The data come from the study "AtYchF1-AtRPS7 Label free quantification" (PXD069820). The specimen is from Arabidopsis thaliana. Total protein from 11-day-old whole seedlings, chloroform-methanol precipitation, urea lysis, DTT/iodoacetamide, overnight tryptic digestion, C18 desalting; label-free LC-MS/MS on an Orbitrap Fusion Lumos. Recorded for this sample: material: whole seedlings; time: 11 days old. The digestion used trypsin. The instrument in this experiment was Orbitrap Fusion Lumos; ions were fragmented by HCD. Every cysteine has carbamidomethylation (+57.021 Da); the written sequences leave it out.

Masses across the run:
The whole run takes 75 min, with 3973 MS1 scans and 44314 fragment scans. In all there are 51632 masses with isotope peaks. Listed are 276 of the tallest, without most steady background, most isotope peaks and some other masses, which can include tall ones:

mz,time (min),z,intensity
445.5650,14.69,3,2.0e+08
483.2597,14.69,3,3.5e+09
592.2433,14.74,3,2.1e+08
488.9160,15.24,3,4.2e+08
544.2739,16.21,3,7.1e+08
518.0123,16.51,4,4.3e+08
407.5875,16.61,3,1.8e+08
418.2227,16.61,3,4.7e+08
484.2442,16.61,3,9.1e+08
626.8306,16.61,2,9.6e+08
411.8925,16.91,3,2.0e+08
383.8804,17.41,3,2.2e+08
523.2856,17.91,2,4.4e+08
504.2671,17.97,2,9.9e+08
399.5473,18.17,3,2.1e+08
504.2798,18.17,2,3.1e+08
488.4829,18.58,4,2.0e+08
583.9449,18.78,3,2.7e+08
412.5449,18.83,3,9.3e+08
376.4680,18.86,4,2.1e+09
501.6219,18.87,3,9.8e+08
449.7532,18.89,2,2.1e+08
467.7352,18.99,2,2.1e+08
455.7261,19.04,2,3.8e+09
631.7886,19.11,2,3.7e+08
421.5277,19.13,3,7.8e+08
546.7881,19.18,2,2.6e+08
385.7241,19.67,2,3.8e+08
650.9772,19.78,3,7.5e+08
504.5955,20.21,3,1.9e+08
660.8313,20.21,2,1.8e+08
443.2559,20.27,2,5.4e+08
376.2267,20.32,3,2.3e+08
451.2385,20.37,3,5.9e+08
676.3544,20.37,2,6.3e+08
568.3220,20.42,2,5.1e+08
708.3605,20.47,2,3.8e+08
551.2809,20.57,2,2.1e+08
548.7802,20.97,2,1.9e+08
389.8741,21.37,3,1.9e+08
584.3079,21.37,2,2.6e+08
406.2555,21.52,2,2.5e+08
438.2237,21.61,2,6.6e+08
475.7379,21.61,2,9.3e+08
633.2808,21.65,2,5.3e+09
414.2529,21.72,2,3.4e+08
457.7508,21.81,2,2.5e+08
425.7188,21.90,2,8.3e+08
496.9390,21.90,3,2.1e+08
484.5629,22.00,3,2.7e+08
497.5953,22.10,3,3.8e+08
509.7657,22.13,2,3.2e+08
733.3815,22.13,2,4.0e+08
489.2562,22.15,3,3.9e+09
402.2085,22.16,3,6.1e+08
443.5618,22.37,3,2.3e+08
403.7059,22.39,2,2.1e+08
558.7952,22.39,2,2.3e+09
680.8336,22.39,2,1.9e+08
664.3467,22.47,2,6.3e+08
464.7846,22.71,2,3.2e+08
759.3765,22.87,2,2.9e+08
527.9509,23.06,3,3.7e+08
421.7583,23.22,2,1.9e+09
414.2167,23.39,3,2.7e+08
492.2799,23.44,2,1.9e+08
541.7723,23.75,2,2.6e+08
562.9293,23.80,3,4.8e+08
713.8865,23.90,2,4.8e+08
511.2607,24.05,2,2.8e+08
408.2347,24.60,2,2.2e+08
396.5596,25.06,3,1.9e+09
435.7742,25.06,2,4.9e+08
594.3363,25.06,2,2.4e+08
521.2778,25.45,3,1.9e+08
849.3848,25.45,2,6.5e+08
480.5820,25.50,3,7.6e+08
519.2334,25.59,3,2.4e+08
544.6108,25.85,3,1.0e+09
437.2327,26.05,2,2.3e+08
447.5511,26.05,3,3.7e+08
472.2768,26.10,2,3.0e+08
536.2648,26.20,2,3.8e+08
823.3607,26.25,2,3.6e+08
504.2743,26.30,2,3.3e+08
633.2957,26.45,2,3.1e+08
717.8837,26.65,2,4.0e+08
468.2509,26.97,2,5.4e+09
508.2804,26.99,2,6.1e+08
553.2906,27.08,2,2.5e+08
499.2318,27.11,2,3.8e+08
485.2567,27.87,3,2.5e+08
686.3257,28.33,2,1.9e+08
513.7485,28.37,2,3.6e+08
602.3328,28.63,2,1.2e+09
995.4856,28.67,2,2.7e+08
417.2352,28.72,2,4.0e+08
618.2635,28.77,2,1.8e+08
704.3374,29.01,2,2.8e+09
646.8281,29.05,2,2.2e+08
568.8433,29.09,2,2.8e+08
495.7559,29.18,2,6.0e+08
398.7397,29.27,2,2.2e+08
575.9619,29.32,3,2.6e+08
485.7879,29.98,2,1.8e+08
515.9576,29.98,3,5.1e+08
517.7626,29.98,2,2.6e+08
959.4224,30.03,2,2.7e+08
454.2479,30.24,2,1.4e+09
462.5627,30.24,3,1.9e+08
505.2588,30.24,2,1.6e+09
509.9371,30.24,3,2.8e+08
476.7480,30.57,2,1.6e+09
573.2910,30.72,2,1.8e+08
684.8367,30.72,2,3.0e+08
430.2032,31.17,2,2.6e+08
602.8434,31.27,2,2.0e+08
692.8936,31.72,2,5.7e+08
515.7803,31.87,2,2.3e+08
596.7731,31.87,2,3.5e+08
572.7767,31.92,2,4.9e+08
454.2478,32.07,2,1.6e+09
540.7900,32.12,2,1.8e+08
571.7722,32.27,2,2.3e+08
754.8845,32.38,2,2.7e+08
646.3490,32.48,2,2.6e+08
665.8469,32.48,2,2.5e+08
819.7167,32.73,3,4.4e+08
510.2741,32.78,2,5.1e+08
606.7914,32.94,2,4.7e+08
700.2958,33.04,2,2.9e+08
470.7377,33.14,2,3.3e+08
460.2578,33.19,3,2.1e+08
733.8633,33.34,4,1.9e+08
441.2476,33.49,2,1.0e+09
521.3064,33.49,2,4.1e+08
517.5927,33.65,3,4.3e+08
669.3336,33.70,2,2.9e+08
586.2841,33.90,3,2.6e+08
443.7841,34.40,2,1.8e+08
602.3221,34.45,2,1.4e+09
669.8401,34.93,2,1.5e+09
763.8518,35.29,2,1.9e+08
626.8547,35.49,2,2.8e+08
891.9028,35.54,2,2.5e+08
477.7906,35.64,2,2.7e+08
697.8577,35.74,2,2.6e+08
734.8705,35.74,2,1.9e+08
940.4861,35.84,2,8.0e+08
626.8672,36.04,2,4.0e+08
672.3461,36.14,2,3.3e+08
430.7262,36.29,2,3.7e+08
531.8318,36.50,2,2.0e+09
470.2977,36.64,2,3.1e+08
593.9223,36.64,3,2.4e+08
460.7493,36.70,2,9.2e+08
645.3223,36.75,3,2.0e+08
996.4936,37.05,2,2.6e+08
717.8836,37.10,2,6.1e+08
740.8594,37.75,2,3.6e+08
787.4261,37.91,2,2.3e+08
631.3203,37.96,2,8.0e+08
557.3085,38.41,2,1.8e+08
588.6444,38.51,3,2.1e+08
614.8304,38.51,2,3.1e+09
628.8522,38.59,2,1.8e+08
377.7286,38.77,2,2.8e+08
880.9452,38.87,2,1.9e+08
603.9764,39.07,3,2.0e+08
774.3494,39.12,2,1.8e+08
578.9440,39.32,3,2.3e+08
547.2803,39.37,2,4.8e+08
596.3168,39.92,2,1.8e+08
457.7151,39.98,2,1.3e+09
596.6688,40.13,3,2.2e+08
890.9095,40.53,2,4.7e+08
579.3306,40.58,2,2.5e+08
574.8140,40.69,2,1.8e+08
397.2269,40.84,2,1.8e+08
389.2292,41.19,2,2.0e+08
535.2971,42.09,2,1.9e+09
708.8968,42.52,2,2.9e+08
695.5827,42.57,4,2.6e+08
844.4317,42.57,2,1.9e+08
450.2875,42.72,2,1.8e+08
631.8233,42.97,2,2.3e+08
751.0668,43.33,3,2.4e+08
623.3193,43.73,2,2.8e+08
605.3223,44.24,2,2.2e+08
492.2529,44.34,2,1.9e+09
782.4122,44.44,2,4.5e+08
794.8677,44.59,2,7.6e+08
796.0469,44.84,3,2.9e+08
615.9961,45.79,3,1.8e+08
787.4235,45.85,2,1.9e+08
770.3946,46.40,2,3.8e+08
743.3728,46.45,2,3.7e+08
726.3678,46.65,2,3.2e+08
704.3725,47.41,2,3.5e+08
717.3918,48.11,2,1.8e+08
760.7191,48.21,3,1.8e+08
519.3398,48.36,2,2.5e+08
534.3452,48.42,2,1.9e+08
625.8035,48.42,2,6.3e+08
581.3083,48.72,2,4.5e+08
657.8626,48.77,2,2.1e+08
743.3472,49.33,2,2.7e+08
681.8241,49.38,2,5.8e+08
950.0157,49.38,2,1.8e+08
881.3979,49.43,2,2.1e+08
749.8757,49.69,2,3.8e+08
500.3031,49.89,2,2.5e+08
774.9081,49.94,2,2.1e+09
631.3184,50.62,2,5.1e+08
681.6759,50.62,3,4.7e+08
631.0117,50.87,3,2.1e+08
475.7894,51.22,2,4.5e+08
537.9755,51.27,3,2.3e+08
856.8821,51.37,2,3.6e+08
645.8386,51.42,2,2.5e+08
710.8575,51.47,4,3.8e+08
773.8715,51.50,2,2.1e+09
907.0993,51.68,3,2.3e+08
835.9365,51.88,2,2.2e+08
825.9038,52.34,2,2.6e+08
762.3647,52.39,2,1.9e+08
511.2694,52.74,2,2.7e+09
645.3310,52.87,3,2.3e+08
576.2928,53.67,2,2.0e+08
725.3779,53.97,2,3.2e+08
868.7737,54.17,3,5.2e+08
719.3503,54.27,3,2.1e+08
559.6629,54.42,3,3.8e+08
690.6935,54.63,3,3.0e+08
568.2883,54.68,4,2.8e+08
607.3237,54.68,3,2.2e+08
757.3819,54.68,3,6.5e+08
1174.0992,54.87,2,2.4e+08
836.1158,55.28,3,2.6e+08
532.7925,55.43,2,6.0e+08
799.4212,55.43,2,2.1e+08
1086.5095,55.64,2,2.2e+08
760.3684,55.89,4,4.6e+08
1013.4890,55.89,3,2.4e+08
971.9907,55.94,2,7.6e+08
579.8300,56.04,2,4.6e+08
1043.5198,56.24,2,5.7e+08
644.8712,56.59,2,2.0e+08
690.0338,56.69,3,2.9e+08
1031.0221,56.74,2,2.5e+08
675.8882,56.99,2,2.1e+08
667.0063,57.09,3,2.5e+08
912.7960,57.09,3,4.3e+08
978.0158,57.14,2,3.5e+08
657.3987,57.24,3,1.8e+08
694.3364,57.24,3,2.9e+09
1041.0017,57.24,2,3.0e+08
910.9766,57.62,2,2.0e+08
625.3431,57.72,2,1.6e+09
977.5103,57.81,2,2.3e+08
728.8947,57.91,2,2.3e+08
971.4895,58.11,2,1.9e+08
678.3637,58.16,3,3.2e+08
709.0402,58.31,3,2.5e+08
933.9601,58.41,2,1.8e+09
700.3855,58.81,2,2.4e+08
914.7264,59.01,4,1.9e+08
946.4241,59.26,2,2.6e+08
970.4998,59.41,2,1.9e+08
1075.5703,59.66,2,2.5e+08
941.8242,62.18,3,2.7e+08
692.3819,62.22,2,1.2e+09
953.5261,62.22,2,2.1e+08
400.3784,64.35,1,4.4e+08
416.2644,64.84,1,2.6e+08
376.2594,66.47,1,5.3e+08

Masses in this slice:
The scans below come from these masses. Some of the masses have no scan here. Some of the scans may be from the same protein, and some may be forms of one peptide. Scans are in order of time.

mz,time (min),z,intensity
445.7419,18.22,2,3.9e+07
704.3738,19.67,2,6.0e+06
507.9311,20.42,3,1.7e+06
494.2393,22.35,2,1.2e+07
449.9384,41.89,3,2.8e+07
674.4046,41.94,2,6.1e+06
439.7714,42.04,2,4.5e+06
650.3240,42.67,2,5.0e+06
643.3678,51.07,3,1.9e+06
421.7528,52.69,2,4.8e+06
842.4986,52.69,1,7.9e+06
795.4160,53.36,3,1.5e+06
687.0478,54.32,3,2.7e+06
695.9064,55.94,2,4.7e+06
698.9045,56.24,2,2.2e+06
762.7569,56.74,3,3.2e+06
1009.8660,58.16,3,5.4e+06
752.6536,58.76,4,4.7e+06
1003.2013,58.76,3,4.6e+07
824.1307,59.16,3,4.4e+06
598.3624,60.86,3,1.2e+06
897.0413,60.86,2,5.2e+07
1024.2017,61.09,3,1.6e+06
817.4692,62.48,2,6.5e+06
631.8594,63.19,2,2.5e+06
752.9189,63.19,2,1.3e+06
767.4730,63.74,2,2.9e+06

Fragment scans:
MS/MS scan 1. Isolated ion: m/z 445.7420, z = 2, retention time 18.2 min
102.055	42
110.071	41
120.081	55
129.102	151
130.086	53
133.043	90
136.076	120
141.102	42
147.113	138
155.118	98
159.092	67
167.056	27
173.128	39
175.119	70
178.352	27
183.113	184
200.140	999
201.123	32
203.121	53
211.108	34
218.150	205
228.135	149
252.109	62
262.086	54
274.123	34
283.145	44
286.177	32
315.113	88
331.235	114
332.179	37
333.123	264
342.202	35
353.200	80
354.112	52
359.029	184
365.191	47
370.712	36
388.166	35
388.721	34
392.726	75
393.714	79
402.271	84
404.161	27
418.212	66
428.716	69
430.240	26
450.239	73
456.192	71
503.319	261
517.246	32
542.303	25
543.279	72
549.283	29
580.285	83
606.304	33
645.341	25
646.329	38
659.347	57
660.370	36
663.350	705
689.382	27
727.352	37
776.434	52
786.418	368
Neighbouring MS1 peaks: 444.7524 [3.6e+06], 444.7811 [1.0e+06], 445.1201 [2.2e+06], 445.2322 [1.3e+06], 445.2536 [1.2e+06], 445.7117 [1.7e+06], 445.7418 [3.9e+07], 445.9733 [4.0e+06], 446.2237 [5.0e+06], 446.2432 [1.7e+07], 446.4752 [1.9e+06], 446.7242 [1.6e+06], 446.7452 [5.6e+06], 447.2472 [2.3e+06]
Assignments: y1 at 147.113 | y2 at 218.150 | y3 at 331.235 | y4 at 402.271 | y5 at 503.319 | y6 at 663.350 | y6²⁺ at 332.179 | y7 at 776.434 | y7²⁺ at 388.721 | b2 at 228.135 | b3 at 388.166 | y1-H2O at 129.102 | y1-NH3 at 130.086 | y2-NH3 at 201.123 | y6-H2O at 645.341 | y6-NH3 at 646.329 | b2-NH3 at 211.108 | b7-NH3 at 727.352 | a2 at 200.140 | int CT at 262.086 | int LC at 274.123 | int TAI at 286.177 | int CTA-H2O at 315.113 | int CTA at 333.123 | imm(C(cam)) at 133.043
Candidate: NLCTAIAK (very high)
From: Malate dehydrogenase 1, mitochondrial (At1g53240, Q9ZP06)

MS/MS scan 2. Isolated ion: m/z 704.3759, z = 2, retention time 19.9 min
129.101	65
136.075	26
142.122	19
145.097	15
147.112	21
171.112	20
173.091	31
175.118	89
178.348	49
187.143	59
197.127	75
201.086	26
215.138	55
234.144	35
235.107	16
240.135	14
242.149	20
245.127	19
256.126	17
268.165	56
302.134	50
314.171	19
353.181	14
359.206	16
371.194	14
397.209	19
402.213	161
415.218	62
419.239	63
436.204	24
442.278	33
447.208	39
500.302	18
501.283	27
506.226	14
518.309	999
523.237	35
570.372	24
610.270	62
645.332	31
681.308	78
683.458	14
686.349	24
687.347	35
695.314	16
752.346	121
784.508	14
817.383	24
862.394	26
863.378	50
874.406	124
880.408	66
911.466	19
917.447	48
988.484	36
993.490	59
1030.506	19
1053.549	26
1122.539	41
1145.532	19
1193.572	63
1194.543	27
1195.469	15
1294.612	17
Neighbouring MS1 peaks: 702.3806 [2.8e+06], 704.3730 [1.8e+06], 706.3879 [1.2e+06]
Assignments: no assignments
Candidate: no reliable match

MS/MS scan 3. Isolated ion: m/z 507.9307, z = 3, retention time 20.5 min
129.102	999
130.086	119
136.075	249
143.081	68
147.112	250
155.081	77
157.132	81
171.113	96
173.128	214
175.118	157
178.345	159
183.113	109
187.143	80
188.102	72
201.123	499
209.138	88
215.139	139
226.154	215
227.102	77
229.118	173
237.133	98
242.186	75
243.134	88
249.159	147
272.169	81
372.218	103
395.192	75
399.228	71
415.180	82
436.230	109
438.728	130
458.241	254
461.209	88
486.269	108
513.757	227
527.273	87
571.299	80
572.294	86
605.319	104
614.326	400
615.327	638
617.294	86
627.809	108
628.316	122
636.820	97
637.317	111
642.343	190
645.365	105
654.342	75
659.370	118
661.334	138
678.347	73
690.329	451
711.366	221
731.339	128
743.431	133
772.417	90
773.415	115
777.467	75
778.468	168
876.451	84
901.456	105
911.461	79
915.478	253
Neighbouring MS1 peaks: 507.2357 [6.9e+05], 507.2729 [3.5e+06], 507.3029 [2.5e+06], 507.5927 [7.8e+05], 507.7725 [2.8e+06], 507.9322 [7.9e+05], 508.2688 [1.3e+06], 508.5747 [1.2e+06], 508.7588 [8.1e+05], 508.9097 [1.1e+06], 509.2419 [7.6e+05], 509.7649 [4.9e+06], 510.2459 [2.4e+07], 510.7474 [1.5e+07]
Assignments: y1 at 175.118 | y8 at 911.461 | y10²⁺ at 527.273 | y12²⁺ at 605.319 | y13³⁺ at 436.230 | y4-NH3 at 486.269 | a2 at 188.102
Candidate: NTPGVAADVGHINTR (low)
From: Malate dehydrogenase 1, mitochondrial (At1g53240, Q9ZP06) (or a close relative), if the peptide is right

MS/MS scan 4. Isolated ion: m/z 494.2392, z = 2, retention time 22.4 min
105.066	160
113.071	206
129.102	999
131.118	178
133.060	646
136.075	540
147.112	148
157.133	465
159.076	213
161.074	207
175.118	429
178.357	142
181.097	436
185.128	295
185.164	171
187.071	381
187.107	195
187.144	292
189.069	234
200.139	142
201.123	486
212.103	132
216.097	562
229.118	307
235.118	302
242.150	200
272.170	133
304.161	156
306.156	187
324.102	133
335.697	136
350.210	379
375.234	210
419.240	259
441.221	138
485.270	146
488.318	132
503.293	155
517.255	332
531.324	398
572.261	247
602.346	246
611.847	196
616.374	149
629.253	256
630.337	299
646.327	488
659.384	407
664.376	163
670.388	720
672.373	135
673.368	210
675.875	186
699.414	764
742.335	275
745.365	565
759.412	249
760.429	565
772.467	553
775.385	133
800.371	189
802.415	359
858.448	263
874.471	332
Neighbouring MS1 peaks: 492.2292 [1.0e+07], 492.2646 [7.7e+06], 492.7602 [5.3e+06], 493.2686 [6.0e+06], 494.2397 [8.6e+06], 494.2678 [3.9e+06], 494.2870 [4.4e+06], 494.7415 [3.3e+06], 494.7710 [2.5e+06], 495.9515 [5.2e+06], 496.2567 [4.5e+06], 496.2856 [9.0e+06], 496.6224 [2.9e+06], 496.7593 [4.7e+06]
Assignments: y1 at 133.060 | y6 at 664.376 | b2 at 324.102 | b5 at 629.253 | b6 at 742.335 | y2-NH3 at 229.118 | imm(Y) at 136.075
Candidate: YCPHALIN (low)
From: Malate dehydrogenase 1, mitochondrial (At1g53240, Q9ZP06), if the peptide is right

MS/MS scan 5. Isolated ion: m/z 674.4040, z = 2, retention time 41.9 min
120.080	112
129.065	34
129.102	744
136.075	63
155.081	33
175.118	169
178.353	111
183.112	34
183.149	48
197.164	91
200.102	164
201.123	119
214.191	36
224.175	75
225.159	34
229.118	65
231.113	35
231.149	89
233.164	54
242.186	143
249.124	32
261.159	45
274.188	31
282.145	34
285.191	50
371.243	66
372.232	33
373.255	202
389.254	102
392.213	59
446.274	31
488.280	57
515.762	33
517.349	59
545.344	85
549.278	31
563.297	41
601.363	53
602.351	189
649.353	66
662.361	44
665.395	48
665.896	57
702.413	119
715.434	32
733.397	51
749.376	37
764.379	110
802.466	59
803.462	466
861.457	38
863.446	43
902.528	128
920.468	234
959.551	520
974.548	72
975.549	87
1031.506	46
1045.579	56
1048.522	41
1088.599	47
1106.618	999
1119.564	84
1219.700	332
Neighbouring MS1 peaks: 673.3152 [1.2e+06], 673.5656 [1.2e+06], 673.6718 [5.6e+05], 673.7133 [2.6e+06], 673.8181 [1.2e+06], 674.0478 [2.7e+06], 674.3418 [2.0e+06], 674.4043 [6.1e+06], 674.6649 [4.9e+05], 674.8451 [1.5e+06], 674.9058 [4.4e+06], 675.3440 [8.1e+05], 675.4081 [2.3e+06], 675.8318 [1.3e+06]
Assignments: y1 at 175.118 | y2 at 274.188 | y3 at 373.255 | y4 at 488.280 | y5 at 601.363 | y6 at 702.413 | y7 at 803.462 | y8 at 902.528 | y9 at 959.551 | y10 at 1106.618 | y11 at 1219.700 | b2 at 242.186 | b3 at 389.254 | b4 at 446.274 | b5 at 545.344 | b9 at 975.549 | y10-H2O at 1088.599 | b2-H2O at 224.175 | b2-NH3 at 225.159 | b3-H2O at 371.243 | a2 at 214.191 | a5 at 517.349 | parent-H2O²⁺ at 665.395 | int VT-H2O at 183.112 | int VT at 201.123 | int LF-CO at 233.164 | int LF at 261.159 | imm(F) at 120.080 | parent-H2O²⁺ iso1 at 665.896
Candidate: KLFGVTTLDVVR (very high)
From: Malate dehydrogenase 1, mitochondrial (At1g53240, Q9ZP06) (or a close relative)
Likely also present: EVAQGVDMMIVR (2+, m/z 674.34): b2 at 229.118 | y5 at 649.353 | y6 at 764.379 | y7 at 863.446 | y8 at 920.468 | y9 at 1048.522 | y10 at 1119.564

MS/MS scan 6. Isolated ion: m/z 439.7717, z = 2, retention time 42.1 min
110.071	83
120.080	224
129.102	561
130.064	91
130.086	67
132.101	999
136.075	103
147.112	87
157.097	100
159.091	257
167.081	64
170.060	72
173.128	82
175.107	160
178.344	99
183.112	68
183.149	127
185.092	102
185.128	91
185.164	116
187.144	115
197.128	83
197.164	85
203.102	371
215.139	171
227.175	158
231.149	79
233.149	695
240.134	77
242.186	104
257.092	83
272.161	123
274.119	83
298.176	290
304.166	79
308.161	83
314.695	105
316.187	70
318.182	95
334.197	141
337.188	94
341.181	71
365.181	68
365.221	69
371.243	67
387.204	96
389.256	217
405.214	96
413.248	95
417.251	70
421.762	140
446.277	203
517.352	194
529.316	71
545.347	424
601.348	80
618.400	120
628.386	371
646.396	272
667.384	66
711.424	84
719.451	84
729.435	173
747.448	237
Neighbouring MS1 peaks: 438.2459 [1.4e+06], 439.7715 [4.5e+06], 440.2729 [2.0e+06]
Against scan 5, this peptide measures about 469.26 Da lighter. The peaks in common include scan 5's b2, b3, b4 and b5. Shifted by that mass: that scan's y5 to 132.101 (y1 here), y6 to 233.149 (y2 here), y7 to 334.197 (y3 here).
Assignments: y1 at 132.101 | y2 at 233.149 | y3 at 334.197 | b2 at 242.186 | b3 at 389.256 | b4 at 446.277 | b5 at 545.347 | b6 at 646.396 | b7 at 747.448 | y2-H2O at 215.139 | y3-H2O at 316.187 | b3-H2O at 371.243 | b6-H2O at 628.386 | b6-H2O²⁺ at 314.695 | b7-H2O at 729.435 | b7-H2O²⁺ at 365.221 | a5 at 517.352 | a6 at 618.400 | a7 at 719.451 | int GV-CO at 129.102 | int GV at 157.097 | int TT-CO at 175.107 | int TT-H2O at 185.092 | int TT at 203.102 | int FGV at 304.166 | int LFG at 318.182 | int FGVT at 405.214 | int LFGV at 417.251 | imm(F) at 120.080
Candidate: KLFGVTTL (very high)
From: Malate dehydrogenase 1, mitochondrial (At1g53240, Q9ZP06) (or a close relative)

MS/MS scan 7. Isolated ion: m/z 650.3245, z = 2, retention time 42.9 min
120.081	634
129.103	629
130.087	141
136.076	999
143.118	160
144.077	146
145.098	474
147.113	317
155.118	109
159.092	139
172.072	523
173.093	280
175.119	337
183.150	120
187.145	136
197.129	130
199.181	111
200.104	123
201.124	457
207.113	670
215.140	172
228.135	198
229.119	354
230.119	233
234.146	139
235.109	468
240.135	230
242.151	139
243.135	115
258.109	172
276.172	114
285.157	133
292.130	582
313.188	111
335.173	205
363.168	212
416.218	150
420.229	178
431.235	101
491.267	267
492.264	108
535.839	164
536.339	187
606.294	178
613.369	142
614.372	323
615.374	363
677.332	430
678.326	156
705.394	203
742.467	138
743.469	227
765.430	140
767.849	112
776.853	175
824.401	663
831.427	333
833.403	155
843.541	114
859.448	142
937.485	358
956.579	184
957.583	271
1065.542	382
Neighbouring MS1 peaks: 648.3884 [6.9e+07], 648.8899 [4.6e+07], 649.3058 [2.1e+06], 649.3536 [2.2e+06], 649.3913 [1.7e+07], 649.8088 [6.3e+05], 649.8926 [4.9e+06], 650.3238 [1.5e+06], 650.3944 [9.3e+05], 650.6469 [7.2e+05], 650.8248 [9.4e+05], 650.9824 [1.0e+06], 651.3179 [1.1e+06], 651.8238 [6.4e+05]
Assignments: y1 at 147.113 | y3 at 420.229 | y4 at 491.267 | y5 at 606.294 | y6 at 677.332 | y7 at 824.401 | y8 at 937.485 | y10 at 1065.542 | b2 at 235.109 | b3 at 292.130 | b4 at 363.168 | y1-H2O at 129.103 | y1-NH3 at 130.087 | a2 at 207.113 | a4 at 335.173 | int AGA at 200.104 | int GAL at 242.151 | int ADA at 258.109 | int AGAL at 313.188 | imm(F) at 120.081 | imm(Y) at 136.076
Candidate: YAGALFADACLK (very high)
From: Malate dehydrogenase 1, mitochondrial (At1g53240, Q9ZP06) (or a close relative)

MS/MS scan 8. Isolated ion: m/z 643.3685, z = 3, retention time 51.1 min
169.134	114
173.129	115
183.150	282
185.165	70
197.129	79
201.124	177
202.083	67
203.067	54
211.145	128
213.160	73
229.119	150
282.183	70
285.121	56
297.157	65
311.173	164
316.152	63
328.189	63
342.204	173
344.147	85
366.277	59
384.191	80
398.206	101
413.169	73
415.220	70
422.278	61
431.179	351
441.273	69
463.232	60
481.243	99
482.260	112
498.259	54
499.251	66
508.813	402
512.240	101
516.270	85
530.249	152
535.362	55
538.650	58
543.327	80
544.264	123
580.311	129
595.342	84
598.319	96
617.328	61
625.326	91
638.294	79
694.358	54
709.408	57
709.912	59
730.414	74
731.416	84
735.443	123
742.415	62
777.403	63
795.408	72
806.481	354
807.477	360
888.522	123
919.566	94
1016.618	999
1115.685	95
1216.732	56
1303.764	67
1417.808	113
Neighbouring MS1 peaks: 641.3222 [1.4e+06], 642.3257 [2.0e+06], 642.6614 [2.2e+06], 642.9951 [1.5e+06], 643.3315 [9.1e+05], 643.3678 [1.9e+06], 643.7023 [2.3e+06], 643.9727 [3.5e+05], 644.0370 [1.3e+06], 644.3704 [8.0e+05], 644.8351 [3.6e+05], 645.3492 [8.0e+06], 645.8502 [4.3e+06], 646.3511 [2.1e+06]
Assignments: y3 at 422.278 | y4 at 535.362 | y6 at 735.443 | y7 at 806.481 | y8 at 919.566 | y9 at 1016.618 | y9²⁺ at 508.813 | y10 at 1115.685 | y11 at 1216.732 | y12 at 1303.764 | y13 at 1417.808 | y13²⁺ at 709.408 | y15²⁺ at 807.477 | y15³⁺ at 538.650 | b2 at 201.124 | b6 at 625.326 | b3-H2O at 297.157 | b7-H2O at 694.358 | b8-H2O at 795.408 | a2 at 173.129 | int PV-CO at 169.134 | int PI-CO at 183.150 | int PV at 197.129 | int SN at 202.083 | int PI at 211.145 | int PIA at 282.183 | int NPV at 311.173 | int SNPV at 398.206 | int PIAAE at 482.260 | int PVNST at 499.251 | int PIAAEI at 595.342 | int PVNSTV at 598.319 | y13²⁺ iso1 at 709.912
Candidate: ISNPVNSTVPIAAEIFKK (very high)
From: Malate dehydrogenase 1, mitochondrial (At1g53240, Q9ZP06) (or a close relative)

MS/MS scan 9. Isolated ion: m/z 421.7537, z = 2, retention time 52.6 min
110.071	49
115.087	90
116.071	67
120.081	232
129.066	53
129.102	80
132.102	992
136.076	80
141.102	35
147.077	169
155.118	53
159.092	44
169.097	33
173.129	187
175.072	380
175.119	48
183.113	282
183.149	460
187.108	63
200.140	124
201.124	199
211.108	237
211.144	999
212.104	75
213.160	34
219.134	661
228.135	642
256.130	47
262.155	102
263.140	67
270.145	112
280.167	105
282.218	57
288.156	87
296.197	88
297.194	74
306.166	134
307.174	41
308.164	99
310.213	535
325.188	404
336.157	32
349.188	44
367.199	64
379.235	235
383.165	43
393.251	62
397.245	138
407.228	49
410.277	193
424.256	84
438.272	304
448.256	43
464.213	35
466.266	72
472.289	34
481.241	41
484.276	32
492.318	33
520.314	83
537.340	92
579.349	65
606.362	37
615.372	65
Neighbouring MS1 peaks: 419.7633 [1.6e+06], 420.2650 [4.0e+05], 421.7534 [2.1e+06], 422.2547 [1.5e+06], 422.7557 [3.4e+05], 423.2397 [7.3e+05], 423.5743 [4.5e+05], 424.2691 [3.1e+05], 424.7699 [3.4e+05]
Assignments: y1 at 132.102 | y2 at 219.134 | y3 at 306.166 | y6 at 615.372 | b2 at 228.135 | b3 at 325.188 | b4 at 438.272 | b5 at 537.340 | y2-H2O at 201.124 | y3-H2O at 288.156 | b2-NH3 at 211.108 | b3-H2O at 307.174 | b3-NH3 at 308.164 | b5-NH3 at 520.314 | b6-H2O at 606.362 | a2 at 200.140 | a3 at 297.194 | a4 at 410.277 | int SS-CO at 147.077 | int VS-H2O at 169.097 | int SS at 175.072 | int PL-CO at 183.149 | int VS at 187.108 | int PL at 211.144 | int NP at 212.104 | int LV at 213.160 | int PLV at 310.213 | int PLVS at 397.245 | int NPLV at 424.256 | int PLVSS at 484.276
Candidate: LNPLVSSL (very high)
From: Malate dehydrogenase 1, mitochondrial (At1g53240, Q9ZP06) (or a close relative)

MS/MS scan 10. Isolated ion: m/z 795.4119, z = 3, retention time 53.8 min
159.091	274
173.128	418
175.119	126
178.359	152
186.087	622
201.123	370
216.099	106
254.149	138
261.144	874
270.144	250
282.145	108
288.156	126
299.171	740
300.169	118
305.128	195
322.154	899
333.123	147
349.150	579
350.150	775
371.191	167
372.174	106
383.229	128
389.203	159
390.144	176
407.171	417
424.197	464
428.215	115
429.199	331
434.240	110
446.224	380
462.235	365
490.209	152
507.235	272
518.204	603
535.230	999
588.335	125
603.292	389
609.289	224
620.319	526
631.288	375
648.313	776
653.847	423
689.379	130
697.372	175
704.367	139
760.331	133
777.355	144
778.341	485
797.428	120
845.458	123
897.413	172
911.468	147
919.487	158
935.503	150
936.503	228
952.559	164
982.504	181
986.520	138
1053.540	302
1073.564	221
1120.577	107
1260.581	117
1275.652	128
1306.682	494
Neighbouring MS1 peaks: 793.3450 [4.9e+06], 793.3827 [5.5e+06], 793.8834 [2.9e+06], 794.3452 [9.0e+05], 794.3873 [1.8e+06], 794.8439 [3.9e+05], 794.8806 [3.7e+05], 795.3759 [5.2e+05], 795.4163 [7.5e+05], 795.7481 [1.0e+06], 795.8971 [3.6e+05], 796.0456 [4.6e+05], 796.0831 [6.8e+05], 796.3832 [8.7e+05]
Assignments: y1 at 175.119 | y6 at 697.372 | y8 at 911.468 | y9 at 982.504 | y10 at 1053.540 | y13 at 1306.682 | y13²⁺ at 653.847 | y14²⁺ at 704.367 | b2 at 201.123 | b3 at 288.156 | b3-H2O at 270.144 | b4-H2O at 383.229 | a2 at 173.128
Candidate: SLSLYDIANTPGVAADVGHINTR (high)
From: Malate dehydrogenase 1, mitochondrial (At1g53240, Q9ZP06) (or a close relative)

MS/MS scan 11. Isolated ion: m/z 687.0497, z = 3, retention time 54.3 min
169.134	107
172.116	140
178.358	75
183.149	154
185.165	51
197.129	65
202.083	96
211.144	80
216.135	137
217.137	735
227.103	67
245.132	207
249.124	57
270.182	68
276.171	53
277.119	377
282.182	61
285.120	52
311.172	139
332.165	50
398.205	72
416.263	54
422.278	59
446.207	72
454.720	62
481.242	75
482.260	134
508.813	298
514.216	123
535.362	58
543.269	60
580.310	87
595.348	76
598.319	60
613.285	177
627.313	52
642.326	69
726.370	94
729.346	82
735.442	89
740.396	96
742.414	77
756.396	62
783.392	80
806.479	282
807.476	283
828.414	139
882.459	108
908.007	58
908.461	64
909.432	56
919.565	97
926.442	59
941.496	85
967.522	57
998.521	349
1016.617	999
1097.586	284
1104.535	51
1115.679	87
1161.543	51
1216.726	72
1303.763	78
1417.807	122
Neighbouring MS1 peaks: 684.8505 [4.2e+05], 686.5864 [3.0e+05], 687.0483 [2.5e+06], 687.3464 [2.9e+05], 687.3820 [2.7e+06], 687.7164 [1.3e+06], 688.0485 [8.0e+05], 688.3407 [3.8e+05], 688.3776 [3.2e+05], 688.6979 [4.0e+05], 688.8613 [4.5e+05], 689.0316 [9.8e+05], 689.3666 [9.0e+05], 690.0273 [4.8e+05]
Compared with scan 8, the neutral mass is about 131.04 Da heavier. Recurring here: that scan's y8, y9, y9²⁺, y10, y11, y12, y13 and y15²⁺. Shifted by that mass: that scan's b2 to 332.165 (b3 here).
Assignments: y3 at 422.278 | y4 at 535.362 | y6 at 735.442 | y7 at 806.479 | y8 at 919.565 | y9 at 1016.617 | y9²⁺ at 508.813 | y10 at 1115.679 | y11 at 1216.726 | y12 at 1303.763 | y13 at 1417.807 | y15²⁺ at 807.476 | y17²⁺ at 908.007 | b2 at 245.132 | b3 at 332.165 | b4 at 446.207 | b6 at 642.326 | b9-H2O at 926.442 | a2 at 217.137 | int PV-CO at 169.134 | int PI-CO at 183.149 | int PV at 197.129 | int SN at 202.083 | int PI at 211.144 | int FK at 276.171 | int PIA at 282.182 | int NPV at 311.172 | int SNPV at 398.205 | int PIAAE at 482.260 | int PIAAEI at 595.348 | int PVNSTV at 598.319
Candidate: MISNPVNSTVPIAAEIFKK (very high)
From: Malate dehydrogenase 1, mitochondrial (At1g53240, Q9ZP06) (or a close relative)

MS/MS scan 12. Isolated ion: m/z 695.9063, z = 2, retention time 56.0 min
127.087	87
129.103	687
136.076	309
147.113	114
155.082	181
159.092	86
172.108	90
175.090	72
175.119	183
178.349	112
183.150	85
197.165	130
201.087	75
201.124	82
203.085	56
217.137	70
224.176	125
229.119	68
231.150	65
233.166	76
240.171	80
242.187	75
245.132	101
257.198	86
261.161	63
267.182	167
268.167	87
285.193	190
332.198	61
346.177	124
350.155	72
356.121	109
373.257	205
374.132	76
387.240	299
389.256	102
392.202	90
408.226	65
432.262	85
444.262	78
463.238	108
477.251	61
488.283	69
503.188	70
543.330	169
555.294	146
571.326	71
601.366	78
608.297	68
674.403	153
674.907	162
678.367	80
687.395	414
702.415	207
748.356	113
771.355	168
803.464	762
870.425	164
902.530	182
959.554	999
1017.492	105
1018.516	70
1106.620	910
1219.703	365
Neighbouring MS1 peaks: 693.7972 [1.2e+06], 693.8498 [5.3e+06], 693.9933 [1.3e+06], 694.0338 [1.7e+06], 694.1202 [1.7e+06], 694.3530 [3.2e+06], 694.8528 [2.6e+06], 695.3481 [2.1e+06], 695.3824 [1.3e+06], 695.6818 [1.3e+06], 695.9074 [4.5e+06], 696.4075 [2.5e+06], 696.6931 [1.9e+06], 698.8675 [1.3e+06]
Relative to scan 5, this peptide measures about 43.00 Da heavier. Recurring here: scan 5's y4, y5, y6, y7, y8, y9, y10 and y11. Shifted by that mass: that scan's b2 to 285.193, b3 to 432.262.
Assignments: y1 at 175.119 | y3 at 373.257 | y4 at 488.283 | y5 at 601.366 | y6 at 702.415 | y7 at 803.464 | y8 at 902.530 | y9 at 959.554 | y10 at 1106.620 | y11 at 1219.703 | b1 at 172.108 | b2 at 285.193 | b3 at 432.262 | b2-H2O at 267.182 | b2-NH3 at 268.167 | b5-NH3 at 571.326 | a2 at 257.198 | parent-NH3²⁺ at 687.395 | int VT at 201.124 | int LD at 229.119 | int LF-CO at 233.166 | int LF at 261.161
Candidate: (carb)-KLFGVTTLDVVR (high)
From: Malate dehydrogenase 1, mitochondrial (At1g53240, Q9ZP06) (or a close relative)

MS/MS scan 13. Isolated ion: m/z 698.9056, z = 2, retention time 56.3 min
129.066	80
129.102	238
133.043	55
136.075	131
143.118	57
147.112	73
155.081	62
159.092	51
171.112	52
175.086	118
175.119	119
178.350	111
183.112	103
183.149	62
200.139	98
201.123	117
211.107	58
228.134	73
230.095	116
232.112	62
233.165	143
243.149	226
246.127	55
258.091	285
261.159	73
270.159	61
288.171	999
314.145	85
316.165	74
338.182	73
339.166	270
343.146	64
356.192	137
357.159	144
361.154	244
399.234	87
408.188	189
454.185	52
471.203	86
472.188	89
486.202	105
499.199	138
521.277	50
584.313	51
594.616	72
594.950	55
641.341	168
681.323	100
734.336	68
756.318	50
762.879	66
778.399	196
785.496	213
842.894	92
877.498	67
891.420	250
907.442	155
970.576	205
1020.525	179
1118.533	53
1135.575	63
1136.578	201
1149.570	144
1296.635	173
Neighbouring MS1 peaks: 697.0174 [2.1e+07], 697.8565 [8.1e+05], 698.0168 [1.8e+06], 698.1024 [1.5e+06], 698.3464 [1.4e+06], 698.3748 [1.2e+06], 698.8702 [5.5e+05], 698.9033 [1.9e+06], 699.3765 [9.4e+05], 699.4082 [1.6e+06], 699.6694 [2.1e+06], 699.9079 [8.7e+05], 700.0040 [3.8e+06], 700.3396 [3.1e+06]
Assignments: y1 at 147.112 | y7 at 785.496 | y9 at 970.576 | b2 at 129.066 | b5 at 314.145 | y1-H2O at 129.102
Candidate: GAAGGIGQPLALLMK (moderate)
From: Malate dehydrogenase 1, mitochondrial (At1g53240, Q9ZP06), if the peptide is right

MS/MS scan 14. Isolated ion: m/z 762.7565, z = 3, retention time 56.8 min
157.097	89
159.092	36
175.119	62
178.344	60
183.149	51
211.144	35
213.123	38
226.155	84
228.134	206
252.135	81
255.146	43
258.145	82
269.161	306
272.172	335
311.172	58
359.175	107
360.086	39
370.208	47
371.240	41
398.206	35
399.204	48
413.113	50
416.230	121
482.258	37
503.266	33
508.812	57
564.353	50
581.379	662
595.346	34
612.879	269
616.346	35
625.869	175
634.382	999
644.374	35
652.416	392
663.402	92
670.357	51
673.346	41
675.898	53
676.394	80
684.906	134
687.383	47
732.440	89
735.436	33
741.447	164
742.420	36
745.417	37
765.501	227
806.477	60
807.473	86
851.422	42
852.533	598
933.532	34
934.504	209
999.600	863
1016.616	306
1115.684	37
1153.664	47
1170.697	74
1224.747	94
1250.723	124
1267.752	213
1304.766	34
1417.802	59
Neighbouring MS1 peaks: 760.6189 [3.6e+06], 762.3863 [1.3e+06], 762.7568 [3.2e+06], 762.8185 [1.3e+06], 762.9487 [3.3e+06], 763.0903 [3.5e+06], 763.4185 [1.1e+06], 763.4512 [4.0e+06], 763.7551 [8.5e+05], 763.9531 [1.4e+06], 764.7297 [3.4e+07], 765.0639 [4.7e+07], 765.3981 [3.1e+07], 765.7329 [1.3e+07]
Relative to scan 11, this peptide measures about 227.12 Da heavier. Shared peaks include that scan's y6, y7, y9, y9²⁺, y10, y13 and y15²⁺.
Assignments: y6 at 735.436 | y7 at 806.477 | y9 at 1016.616 | y9²⁺ at 508.812 | y10 at 1115.684 | y13 at 1417.802 | y15²⁺ at 807.473 | b2 at 228.134 | b3 at 359.175 | int NPV at 311.172 | int SNPV at 398.206 | int PIAAE at 482.258 | int PIAAEI at 595.346
Candidate: INMISNPVNSTVPIAAEIFKK (high)
From: Malate dehydrogenase 1, mitochondrial (At1g53240, Q9ZP06)

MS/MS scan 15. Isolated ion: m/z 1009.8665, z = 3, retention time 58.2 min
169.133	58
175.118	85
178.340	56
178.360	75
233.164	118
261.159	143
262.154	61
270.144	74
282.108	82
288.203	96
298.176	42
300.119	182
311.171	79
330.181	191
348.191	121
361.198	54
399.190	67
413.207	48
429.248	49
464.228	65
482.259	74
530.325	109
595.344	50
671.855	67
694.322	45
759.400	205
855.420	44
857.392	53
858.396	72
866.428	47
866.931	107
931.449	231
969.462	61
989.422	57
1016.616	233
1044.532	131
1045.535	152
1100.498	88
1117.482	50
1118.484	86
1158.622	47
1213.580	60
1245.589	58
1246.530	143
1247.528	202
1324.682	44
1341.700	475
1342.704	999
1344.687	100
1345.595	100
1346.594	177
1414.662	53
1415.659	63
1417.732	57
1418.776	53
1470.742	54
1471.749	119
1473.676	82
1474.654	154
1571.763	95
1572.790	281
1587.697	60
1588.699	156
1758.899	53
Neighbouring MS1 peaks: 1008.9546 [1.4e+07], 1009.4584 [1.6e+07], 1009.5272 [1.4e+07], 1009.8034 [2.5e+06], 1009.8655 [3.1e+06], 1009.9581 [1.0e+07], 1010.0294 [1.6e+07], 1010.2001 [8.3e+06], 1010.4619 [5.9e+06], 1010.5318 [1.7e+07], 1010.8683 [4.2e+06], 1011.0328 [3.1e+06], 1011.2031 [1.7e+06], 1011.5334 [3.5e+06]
Compared with scan 14, the neutral mass is about 741.33 Da heavier. Recurring here: scan 14's y9. Shifted by that mass: scan 14's b2 to 969.462 (b8 here), b3 to 1100.498 (b9 here).
Assignments: y9 at 1016.616 | b7 at 855.420 | b8 at 969.462 | b9 at 1100.498 | b10 at 1213.580 | b12 at 1414.662 | b12 iso1 at 1415.659
Candidate: YCPHALINMISNPVNSTVPIAAEIFKK (low)
From: Malate dehydrogenase 1, mitochondrial (At1g53240, Q9ZP06), if the peptide is right
Likely also present: FLSVTEPSLLGDGGDLEIR (2+, m/z 1009.53): y1 at 175.118 | b2 at 261.159 | y2 at 288.203 | b3 at 348.191 | y7 at 759.400 | y9 at 931.449 | y10 at 1044.532 | y13 at 1341.700 | y14 at 1470.742

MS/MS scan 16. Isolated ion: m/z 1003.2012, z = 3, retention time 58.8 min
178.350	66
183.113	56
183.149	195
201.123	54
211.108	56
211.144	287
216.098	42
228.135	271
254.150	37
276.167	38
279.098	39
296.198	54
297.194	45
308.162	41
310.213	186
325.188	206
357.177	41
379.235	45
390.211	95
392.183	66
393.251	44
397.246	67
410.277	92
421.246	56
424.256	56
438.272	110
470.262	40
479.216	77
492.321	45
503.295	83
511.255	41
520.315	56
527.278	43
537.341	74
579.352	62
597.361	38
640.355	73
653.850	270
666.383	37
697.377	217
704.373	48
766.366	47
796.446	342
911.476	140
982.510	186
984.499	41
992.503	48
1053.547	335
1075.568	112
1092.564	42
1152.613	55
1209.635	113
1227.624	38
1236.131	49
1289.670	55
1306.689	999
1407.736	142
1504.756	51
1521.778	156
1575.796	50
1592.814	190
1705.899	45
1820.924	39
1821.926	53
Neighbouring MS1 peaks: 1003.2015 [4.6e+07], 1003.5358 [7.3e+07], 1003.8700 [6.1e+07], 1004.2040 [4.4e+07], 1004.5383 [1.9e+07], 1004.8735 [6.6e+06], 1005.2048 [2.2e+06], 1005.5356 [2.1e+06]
Relative to scan 10, this peptide measures about 623.37 Da heavier. Shared peaks include that scan's y6, y8, y9, y10, y13, y13²⁺ and y14²⁺.
Assignments: y2 at 276.167 | y3 at 390.211 | y4 at 503.295 | y5 at 640.355 | y6 at 697.377 | y7 at 796.446 | y8 at 911.476 | y9 at 982.510 | y10 at 1053.547 | y10²⁺ at 527.278 | y11 at 1152.613 | y12 at 1209.635 | y13 at 1306.689 | y13²⁺ at 653.850 | y14 at 1407.736 | y14²⁺ at 704.373 | y15 at 1521.778 | y16 at 1592.814 | y17 at 1705.899 | y18 at 1820.924 | y19²⁺ at 992.503 | y21²⁺ at 1092.564 | y24²⁺ at 1236.131 | b2 at 228.135 | b3 at 325.188 | b4 at 438.272 | b5 at 537.341 | y13-NH3 at 1289.670 | y15-NH3 at 1504.756 | y16-NH3 at 1575.796 | y24-NH3²⁺ at 1227.624 | b2-NH3 at 211.108 | b3-NH3 at 308.162 | b4-NH3 at 421.246 | b5-NH3 at 520.315 | a3 at 297.194 | a4 at 410.277 | int SL-H2O at 183.113 | int PL-CO at 183.149 | int SL at 201.123 | int PL at 211.144 | int NT at 216.098 | int PGV at 254.150 | int YD at 279.098 | int PLV at 310.213 | int VAAD at 357.177 | int LYD at 392.183 | int PLVS at 397.246 | int NPLV at 424.256 | int SLYD at 479.216 | int PGVAAD at 511.255 | int PLVSSL at 597.361 | y18 iso1 at 1821.926
Candidate: LNPLVSSLSLYDIANTPGVAADVGHINTR (very high)
From: Malate dehydrogenase 1, mitochondrial (At1g53240, Q9ZP06) (or a close relative)

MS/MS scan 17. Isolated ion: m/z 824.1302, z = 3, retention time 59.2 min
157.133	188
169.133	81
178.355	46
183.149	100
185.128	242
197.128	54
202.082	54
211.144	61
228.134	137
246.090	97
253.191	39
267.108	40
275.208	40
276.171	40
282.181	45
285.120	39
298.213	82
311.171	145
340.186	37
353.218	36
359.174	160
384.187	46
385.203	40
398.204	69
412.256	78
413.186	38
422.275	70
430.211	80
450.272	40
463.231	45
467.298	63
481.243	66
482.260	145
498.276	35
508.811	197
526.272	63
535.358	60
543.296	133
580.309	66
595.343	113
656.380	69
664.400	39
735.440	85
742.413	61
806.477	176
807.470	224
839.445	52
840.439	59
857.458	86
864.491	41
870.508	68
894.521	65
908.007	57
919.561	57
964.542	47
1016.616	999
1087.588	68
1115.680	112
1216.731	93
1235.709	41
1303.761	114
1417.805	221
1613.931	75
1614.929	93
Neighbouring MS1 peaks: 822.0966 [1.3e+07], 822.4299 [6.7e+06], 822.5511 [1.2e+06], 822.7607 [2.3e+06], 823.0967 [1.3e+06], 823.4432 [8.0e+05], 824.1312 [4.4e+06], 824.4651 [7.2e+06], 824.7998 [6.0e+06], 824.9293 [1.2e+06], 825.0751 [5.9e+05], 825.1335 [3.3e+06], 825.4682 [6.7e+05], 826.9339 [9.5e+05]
Against scan 14, the neutral mass is about 184.12 Da heavier. The peaks in common include that scan's y6, y7, y9, y9²⁺, y10, y13 and y15²⁺. Moved by the same mass: that scan's b2 to 412.256 (b4 here), b3 to 543.296 (b5 here).
Assignments: y2 at 275.208 | y3 at 422.275 | y4 at 535.358 | y5 at 664.400 | y6 at 735.440 | y7 at 806.477 | y8 at 919.561 | y9 at 1016.616 | y9²⁺ at 508.811 | y10 at 1115.680 | y11 at 1216.731 | y12 at 1303.761 | y13 at 1417.805 | y15 at 1613.931 | y15²⁺ at 807.470 | y16²⁺ at 864.491 | y17²⁺ at 908.007 | y18²⁺ at 964.542 | b2 at 185.128 | b3 at 298.213 | b4 at 412.256 | b5 at 543.296 | b6 at 656.380 | b8 at 857.458 | b5-NH3 at 526.272 | b8-H2O at 839.445 | a2 at 157.133 | int PV-CO at 169.133 | int PI-CO at 183.149 | int PV at 197.128 | int SN at 202.082 | int PI at 211.144 | int IN at 228.134 | int NM at 246.090 | int FK at 276.171 | int PIA at 282.181 | int NPV at 311.171 | int PIAA at 353.218 | int INM at 359.174 | int SNPV at 398.204 | int PIAAE at 482.260 | int PIAAEI at 595.343 | y15 iso1 at 1614.929
Candidate: ALINMISNPVNSTVPIAAEIFKK (very high)
From: Malate dehydrogenase 1, mitochondrial (At1g53240, Q9ZP06)

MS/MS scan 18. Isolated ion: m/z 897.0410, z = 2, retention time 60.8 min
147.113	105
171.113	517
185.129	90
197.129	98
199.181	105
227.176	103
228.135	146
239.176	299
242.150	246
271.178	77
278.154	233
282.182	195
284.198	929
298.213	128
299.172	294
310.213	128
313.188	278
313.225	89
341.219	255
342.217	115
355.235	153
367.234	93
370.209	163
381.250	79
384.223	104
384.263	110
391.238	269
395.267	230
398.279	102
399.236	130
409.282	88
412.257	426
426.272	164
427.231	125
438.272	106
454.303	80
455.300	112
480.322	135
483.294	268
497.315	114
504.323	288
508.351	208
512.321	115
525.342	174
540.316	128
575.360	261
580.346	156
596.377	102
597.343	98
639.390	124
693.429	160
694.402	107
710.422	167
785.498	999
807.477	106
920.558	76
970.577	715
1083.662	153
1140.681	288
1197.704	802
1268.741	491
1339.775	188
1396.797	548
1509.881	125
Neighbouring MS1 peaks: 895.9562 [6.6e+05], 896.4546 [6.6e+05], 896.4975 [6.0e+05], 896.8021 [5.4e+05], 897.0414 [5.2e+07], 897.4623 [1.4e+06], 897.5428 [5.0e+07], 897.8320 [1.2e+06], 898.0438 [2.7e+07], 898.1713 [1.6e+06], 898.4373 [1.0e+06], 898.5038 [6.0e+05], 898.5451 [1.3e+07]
Assignments: y1 at 147.113 | y2 at 278.154 | y3 at 391.238 | y4 at 504.323 | y5 at 575.360 | y7 at 785.498 | y9 at 970.577 | y10 at 1083.662 | y11 at 1140.681 | y12 at 1197.704 | y13 at 1268.741 | y14 at 1339.775 | y15 at 1396.797 | y16 at 1509.881 | b2 at 171.113 | b3 at 284.198 | b5 at 454.303 | b6 at 525.342 | b7 at 596.377 | b9 at 710.422 | int AI at 185.129 | int IL-CO at 199.181 | int IL at 227.176 | int GGI at 228.135 | int LGA at 242.150 | int PLA at 282.182 | int AIL at 298.213 | int IGQ at 299.172 | int LGAA at 313.188 | int AILG at 355.235 | int PLAL at 395.267 | int PLALL at 508.351 | int PLALLM at 639.390
Candidate: VAILGAAGGIGQPLALLMK (very high)
From: Malate dehydrogenase 1, mitochondrial (At1g53240, Q9ZP06)

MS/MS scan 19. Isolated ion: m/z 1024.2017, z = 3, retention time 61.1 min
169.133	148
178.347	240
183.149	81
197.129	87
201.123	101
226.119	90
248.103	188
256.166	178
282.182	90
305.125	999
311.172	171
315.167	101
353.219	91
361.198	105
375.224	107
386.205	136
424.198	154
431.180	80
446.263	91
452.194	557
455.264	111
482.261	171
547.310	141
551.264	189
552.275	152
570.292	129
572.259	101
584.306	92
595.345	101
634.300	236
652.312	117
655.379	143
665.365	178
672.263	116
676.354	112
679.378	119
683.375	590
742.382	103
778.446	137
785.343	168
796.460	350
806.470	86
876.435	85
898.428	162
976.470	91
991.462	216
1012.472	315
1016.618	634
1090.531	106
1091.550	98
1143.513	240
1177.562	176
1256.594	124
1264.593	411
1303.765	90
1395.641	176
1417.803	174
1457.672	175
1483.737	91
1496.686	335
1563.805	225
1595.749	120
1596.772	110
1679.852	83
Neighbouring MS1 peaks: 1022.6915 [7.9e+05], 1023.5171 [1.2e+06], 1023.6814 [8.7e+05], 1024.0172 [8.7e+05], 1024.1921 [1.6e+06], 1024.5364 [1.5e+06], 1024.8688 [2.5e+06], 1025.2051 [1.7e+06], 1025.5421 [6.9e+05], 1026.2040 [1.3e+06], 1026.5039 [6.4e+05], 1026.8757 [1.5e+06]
Assignments: no assignments
Candidate: no reliable match

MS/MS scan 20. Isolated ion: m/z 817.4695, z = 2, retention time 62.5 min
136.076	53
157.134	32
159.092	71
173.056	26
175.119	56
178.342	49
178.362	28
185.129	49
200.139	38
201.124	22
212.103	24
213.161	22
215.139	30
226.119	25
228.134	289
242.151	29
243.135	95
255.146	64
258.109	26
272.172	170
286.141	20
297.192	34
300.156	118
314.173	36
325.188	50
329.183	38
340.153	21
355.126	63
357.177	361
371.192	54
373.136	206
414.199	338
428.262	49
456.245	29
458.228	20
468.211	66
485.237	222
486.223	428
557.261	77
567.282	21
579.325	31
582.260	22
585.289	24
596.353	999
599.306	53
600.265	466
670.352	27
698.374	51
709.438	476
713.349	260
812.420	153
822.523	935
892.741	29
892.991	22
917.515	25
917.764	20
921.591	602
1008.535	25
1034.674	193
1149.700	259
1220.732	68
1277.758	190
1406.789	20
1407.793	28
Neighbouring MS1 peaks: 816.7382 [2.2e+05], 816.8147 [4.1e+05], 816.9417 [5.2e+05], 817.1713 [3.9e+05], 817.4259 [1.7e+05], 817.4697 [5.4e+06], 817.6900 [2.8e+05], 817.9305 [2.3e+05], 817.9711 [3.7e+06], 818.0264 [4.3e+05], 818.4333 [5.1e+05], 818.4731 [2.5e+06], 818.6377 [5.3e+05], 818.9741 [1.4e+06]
Assignments: y1 at 175.119 | y2 at 272.172 | y4 at 428.262 | y6 at 596.353 | y7 at 709.438 | y8 at 822.523 | y9 at 921.591 | y10 at 1034.674 | y11 at 1149.700 | y12 at 1220.732 | y13 at 1277.758 | b2 at 228.134 | b3 at 357.177 | b4 at 414.199 | b5 at 485.237 | b6 at 600.265 | b7 at 713.349 | b8 at 812.420 | y2-NH3 at 255.146 | y6-NH3 at 579.325 | a2 at 200.139 | a3 at 329.183 | int LV at 213.161 | int LE-CO at 215.139 | int PAG at 226.119 | int LE at 243.135 | int EGA at 258.109 | int LEG at 300.156 | int PAGV at 325.188 | int LEGA at 371.192 | int EGAD at 373.136
Candidate: (carb)-ALEGADLVIIPAGVPR (high)
From: Malate dehydrogenase 1, mitochondrial (At1g53240, Q9ZP06) (or a close relative)

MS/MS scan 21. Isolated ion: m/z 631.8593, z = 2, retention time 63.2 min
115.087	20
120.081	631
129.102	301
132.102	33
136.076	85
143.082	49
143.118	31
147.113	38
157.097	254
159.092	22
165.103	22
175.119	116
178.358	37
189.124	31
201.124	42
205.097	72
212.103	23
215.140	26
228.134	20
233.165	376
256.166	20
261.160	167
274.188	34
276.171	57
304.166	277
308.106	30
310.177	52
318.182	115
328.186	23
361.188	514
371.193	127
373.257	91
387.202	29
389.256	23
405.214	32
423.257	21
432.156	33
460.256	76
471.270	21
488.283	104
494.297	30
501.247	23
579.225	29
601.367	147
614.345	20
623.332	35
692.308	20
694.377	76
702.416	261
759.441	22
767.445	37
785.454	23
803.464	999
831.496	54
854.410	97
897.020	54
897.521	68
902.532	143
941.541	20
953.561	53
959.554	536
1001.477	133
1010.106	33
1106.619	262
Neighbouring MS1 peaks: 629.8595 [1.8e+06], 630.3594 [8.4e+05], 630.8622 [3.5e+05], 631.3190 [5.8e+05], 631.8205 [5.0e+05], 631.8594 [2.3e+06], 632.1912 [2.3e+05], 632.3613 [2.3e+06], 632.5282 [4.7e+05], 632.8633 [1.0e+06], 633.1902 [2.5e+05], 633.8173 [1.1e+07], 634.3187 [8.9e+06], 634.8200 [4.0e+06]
Relative to scan 12, this peptide measures about 128.09 Da lighter. Recurring here: scan 12's y3, y4, y5, y6, y7, y8, y9 and y10. Moved by the same mass: that scan's b2 to 157.097 (b1 here), b3 to 304.166 (b2 here).
Assignments: y1 at 175.119 | y2 at 274.188 | y3 at 373.257 | y4 at 488.283 | y5 at 601.367 | y6 at 702.416 | y7 at 803.464 | y8 at 902.532 | y9 at 959.554 | y10 at 1106.619 | b1 at 157.097 | b2 at 304.166 | b3 at 361.188 | b4 at 460.256 | y7-H2O at 785.454 | y9-H2O at 941.541 | y9-H2O²⁺ at 471.270 | a1 at 129.102 | a2 at 276.171 | int VT at 201.124 | int FG at 205.097 | int TL at 215.140 | int LDV at 328.186 | int FGVT at 405.214 | imm(F) at 120.081
Candidate: (carb)-LFGVTTLDVVR (high)
From: Malate dehydrogenase 1, mitochondrial (At1g53240, Q9ZP06) (or a close relative)

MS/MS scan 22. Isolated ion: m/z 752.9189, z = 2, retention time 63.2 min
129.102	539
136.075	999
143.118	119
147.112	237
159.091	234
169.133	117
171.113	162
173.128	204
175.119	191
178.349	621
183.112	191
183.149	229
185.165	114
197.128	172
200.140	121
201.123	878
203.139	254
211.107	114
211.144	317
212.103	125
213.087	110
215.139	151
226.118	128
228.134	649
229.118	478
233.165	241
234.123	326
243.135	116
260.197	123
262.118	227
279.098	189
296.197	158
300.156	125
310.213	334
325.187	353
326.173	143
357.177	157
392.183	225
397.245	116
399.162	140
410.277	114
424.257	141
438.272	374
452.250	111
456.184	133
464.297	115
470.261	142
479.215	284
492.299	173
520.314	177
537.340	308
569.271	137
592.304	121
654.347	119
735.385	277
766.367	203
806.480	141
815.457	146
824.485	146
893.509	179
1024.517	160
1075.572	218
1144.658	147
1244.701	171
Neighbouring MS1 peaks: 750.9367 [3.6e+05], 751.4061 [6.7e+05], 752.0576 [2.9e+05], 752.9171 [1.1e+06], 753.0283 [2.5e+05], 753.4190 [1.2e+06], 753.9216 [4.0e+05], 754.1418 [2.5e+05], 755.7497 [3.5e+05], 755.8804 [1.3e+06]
Against scan 9, the neutral mass is about 662.33 Da heavier. Recurring here: that scan's b2, b3, b4 and b5.
Assignments: y2 at 203.139 | b2 at 228.134 | b3 at 325.187 | b4 at 438.272 | b5 at 537.340 | b8 at 824.485 | y3-H2O at 300.156 | b2-NH3 at 211.107 | b5-NH3 at 520.314 | b8-H2O at 806.480 | b9-H2O at 893.509 | a2 at 200.140 | a4 at 410.277 | int PLV at 310.213 | int LYD at 392.183 | int PLVS at 397.245 | int NPLV at 424.257 | int SLYD at 479.215 | imm(Y) at 136.075
Candidate: LNPLVSSLSLYDIA (high)
From: Malate dehydrogenase 1, mitochondrial (At1g53240, Q9ZP06) (or a close relative)

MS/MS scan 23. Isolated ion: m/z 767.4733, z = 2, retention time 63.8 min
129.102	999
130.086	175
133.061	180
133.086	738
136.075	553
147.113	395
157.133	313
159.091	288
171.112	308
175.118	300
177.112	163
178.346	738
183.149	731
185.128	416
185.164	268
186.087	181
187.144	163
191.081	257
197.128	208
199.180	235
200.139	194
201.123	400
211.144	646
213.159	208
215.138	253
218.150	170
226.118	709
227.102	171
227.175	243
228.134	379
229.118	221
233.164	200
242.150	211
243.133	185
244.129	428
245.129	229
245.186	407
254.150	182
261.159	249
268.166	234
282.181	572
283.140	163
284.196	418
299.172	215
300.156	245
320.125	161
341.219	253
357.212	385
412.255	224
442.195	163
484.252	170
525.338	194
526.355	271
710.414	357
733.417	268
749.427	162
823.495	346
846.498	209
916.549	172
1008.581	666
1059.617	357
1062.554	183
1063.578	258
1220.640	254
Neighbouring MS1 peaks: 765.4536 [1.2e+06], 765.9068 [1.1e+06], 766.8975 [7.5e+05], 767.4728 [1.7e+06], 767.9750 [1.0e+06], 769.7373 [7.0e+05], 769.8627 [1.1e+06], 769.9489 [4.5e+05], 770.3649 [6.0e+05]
Against scan 18, the neutral mass is about 259.14 Da lighter. Shared peaks include that scan's b2, b3, b6 and b9. Moved by the same mass: that scan's y4 to 245.186 (y2 here), y7 to 526.355 (y5 here).
Assignments: y2 at 245.186 | y5 at 526.355 | b2 at 171.112 | b3 at 284.196 | b6 at 525.338 | b9 at 710.414 | b10 at 823.495 | b12 at 1008.581 | y2-H2O at 227.175
Candidate: VAILGAAGGIGQPLALL (high)
From: Malate dehydrogenase 1, mitochondrial (At1g53240, Q9ZP06)

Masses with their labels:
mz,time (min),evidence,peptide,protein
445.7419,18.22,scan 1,NLCTAIAK,At1g53240
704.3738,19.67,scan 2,not assigned,-
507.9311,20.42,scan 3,NTPGVAADVGHINTR (only a guess),"At1g53240 (or a close relative), if the peptide is right"
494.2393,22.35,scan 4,YCPHALIN (uncertain),"At1g53240, if the peptide is right"
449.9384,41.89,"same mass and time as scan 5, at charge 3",KLFGVTTLDVVR,At1g53240 (or a close relative)
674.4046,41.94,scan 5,KLFGVTTLDVVR,At1g53240 (or a close relative)
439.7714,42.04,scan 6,KLFGVTTL,At1g53240 (or a close relative)
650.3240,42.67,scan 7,YAGALFADACLK,At1g53240 (or a close relative)
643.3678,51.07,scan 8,ISNPVNSTVPIAAEIFKK,At1g53240 (or a close relative)
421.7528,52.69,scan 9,LNPLVSSL,At1g53240 (or a close relative)
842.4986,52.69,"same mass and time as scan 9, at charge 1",LNPLVSSL,At1g53240 (or a close relative)
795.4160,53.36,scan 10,SLSLYDIANTPGVAADVGHINTR,At1g53240 (or a close relative)
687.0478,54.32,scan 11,MISNPVNSTVPIAAEIFKK,At1g53240 (or a close relative)
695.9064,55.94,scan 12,(carb)-KLFGVTTLDVVR,At1g53240 (or a close relative)
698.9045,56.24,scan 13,GAAGGIGQPLALLMK (uncertain),"At1g53240, if the peptide is right"
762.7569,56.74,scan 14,INMISNPVNSTVPIAAEIFKK,At1g53240
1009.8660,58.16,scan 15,YCPHALINMISNPVNSTVPIAAEIFKK (uncertain),"At1g53240, if the peptide is right"
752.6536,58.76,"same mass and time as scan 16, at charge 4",LNPLVSSLSLYDIANTPGVAADVGHINTR,At1g53240 (or a close relative)
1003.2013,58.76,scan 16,LNPLVSSLSLYDIANTPGVAADVGHINTR,At1g53240 (or a close relative)
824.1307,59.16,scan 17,ALINMISNPVNSTVPIAAEIFKK,At1g53240
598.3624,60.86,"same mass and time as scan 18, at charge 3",VAILGAAGGIGQPLALLMK,At1g53240
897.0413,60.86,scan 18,VAILGAAGGIGQPLALLMK,At1g53240
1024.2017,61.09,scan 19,not assigned,-
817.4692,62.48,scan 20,(carb)-ALEGADLVIIPAGVPR,At1g53240 (or a close relative)
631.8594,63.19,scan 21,(carb)-LFGVTTLDVVR,At1g53240 (or a close relative)
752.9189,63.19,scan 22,LNPLVSSLSLYDIA,At1g53240 (or a close relative)
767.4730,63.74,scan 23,VAILGAAGGIGQPLALL,At1g53240

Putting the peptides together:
- Scans 1, 5, 6, 7, 8, 9, 10, 11, 12, 14, 16, 17, 18, 20, 21, 22 and 23: 16 peptides of Malate dehydrogenase 1, mitochondrial (At1g53240, Q9ZP06). These scans cover residues 32-79, 94-109, 128-135, 140-162, 170-181 and 258-269 of its 341 residues. 11 of the peptides could also come from a close relative. Scans 3, 4, 13 and 15 may belong here too.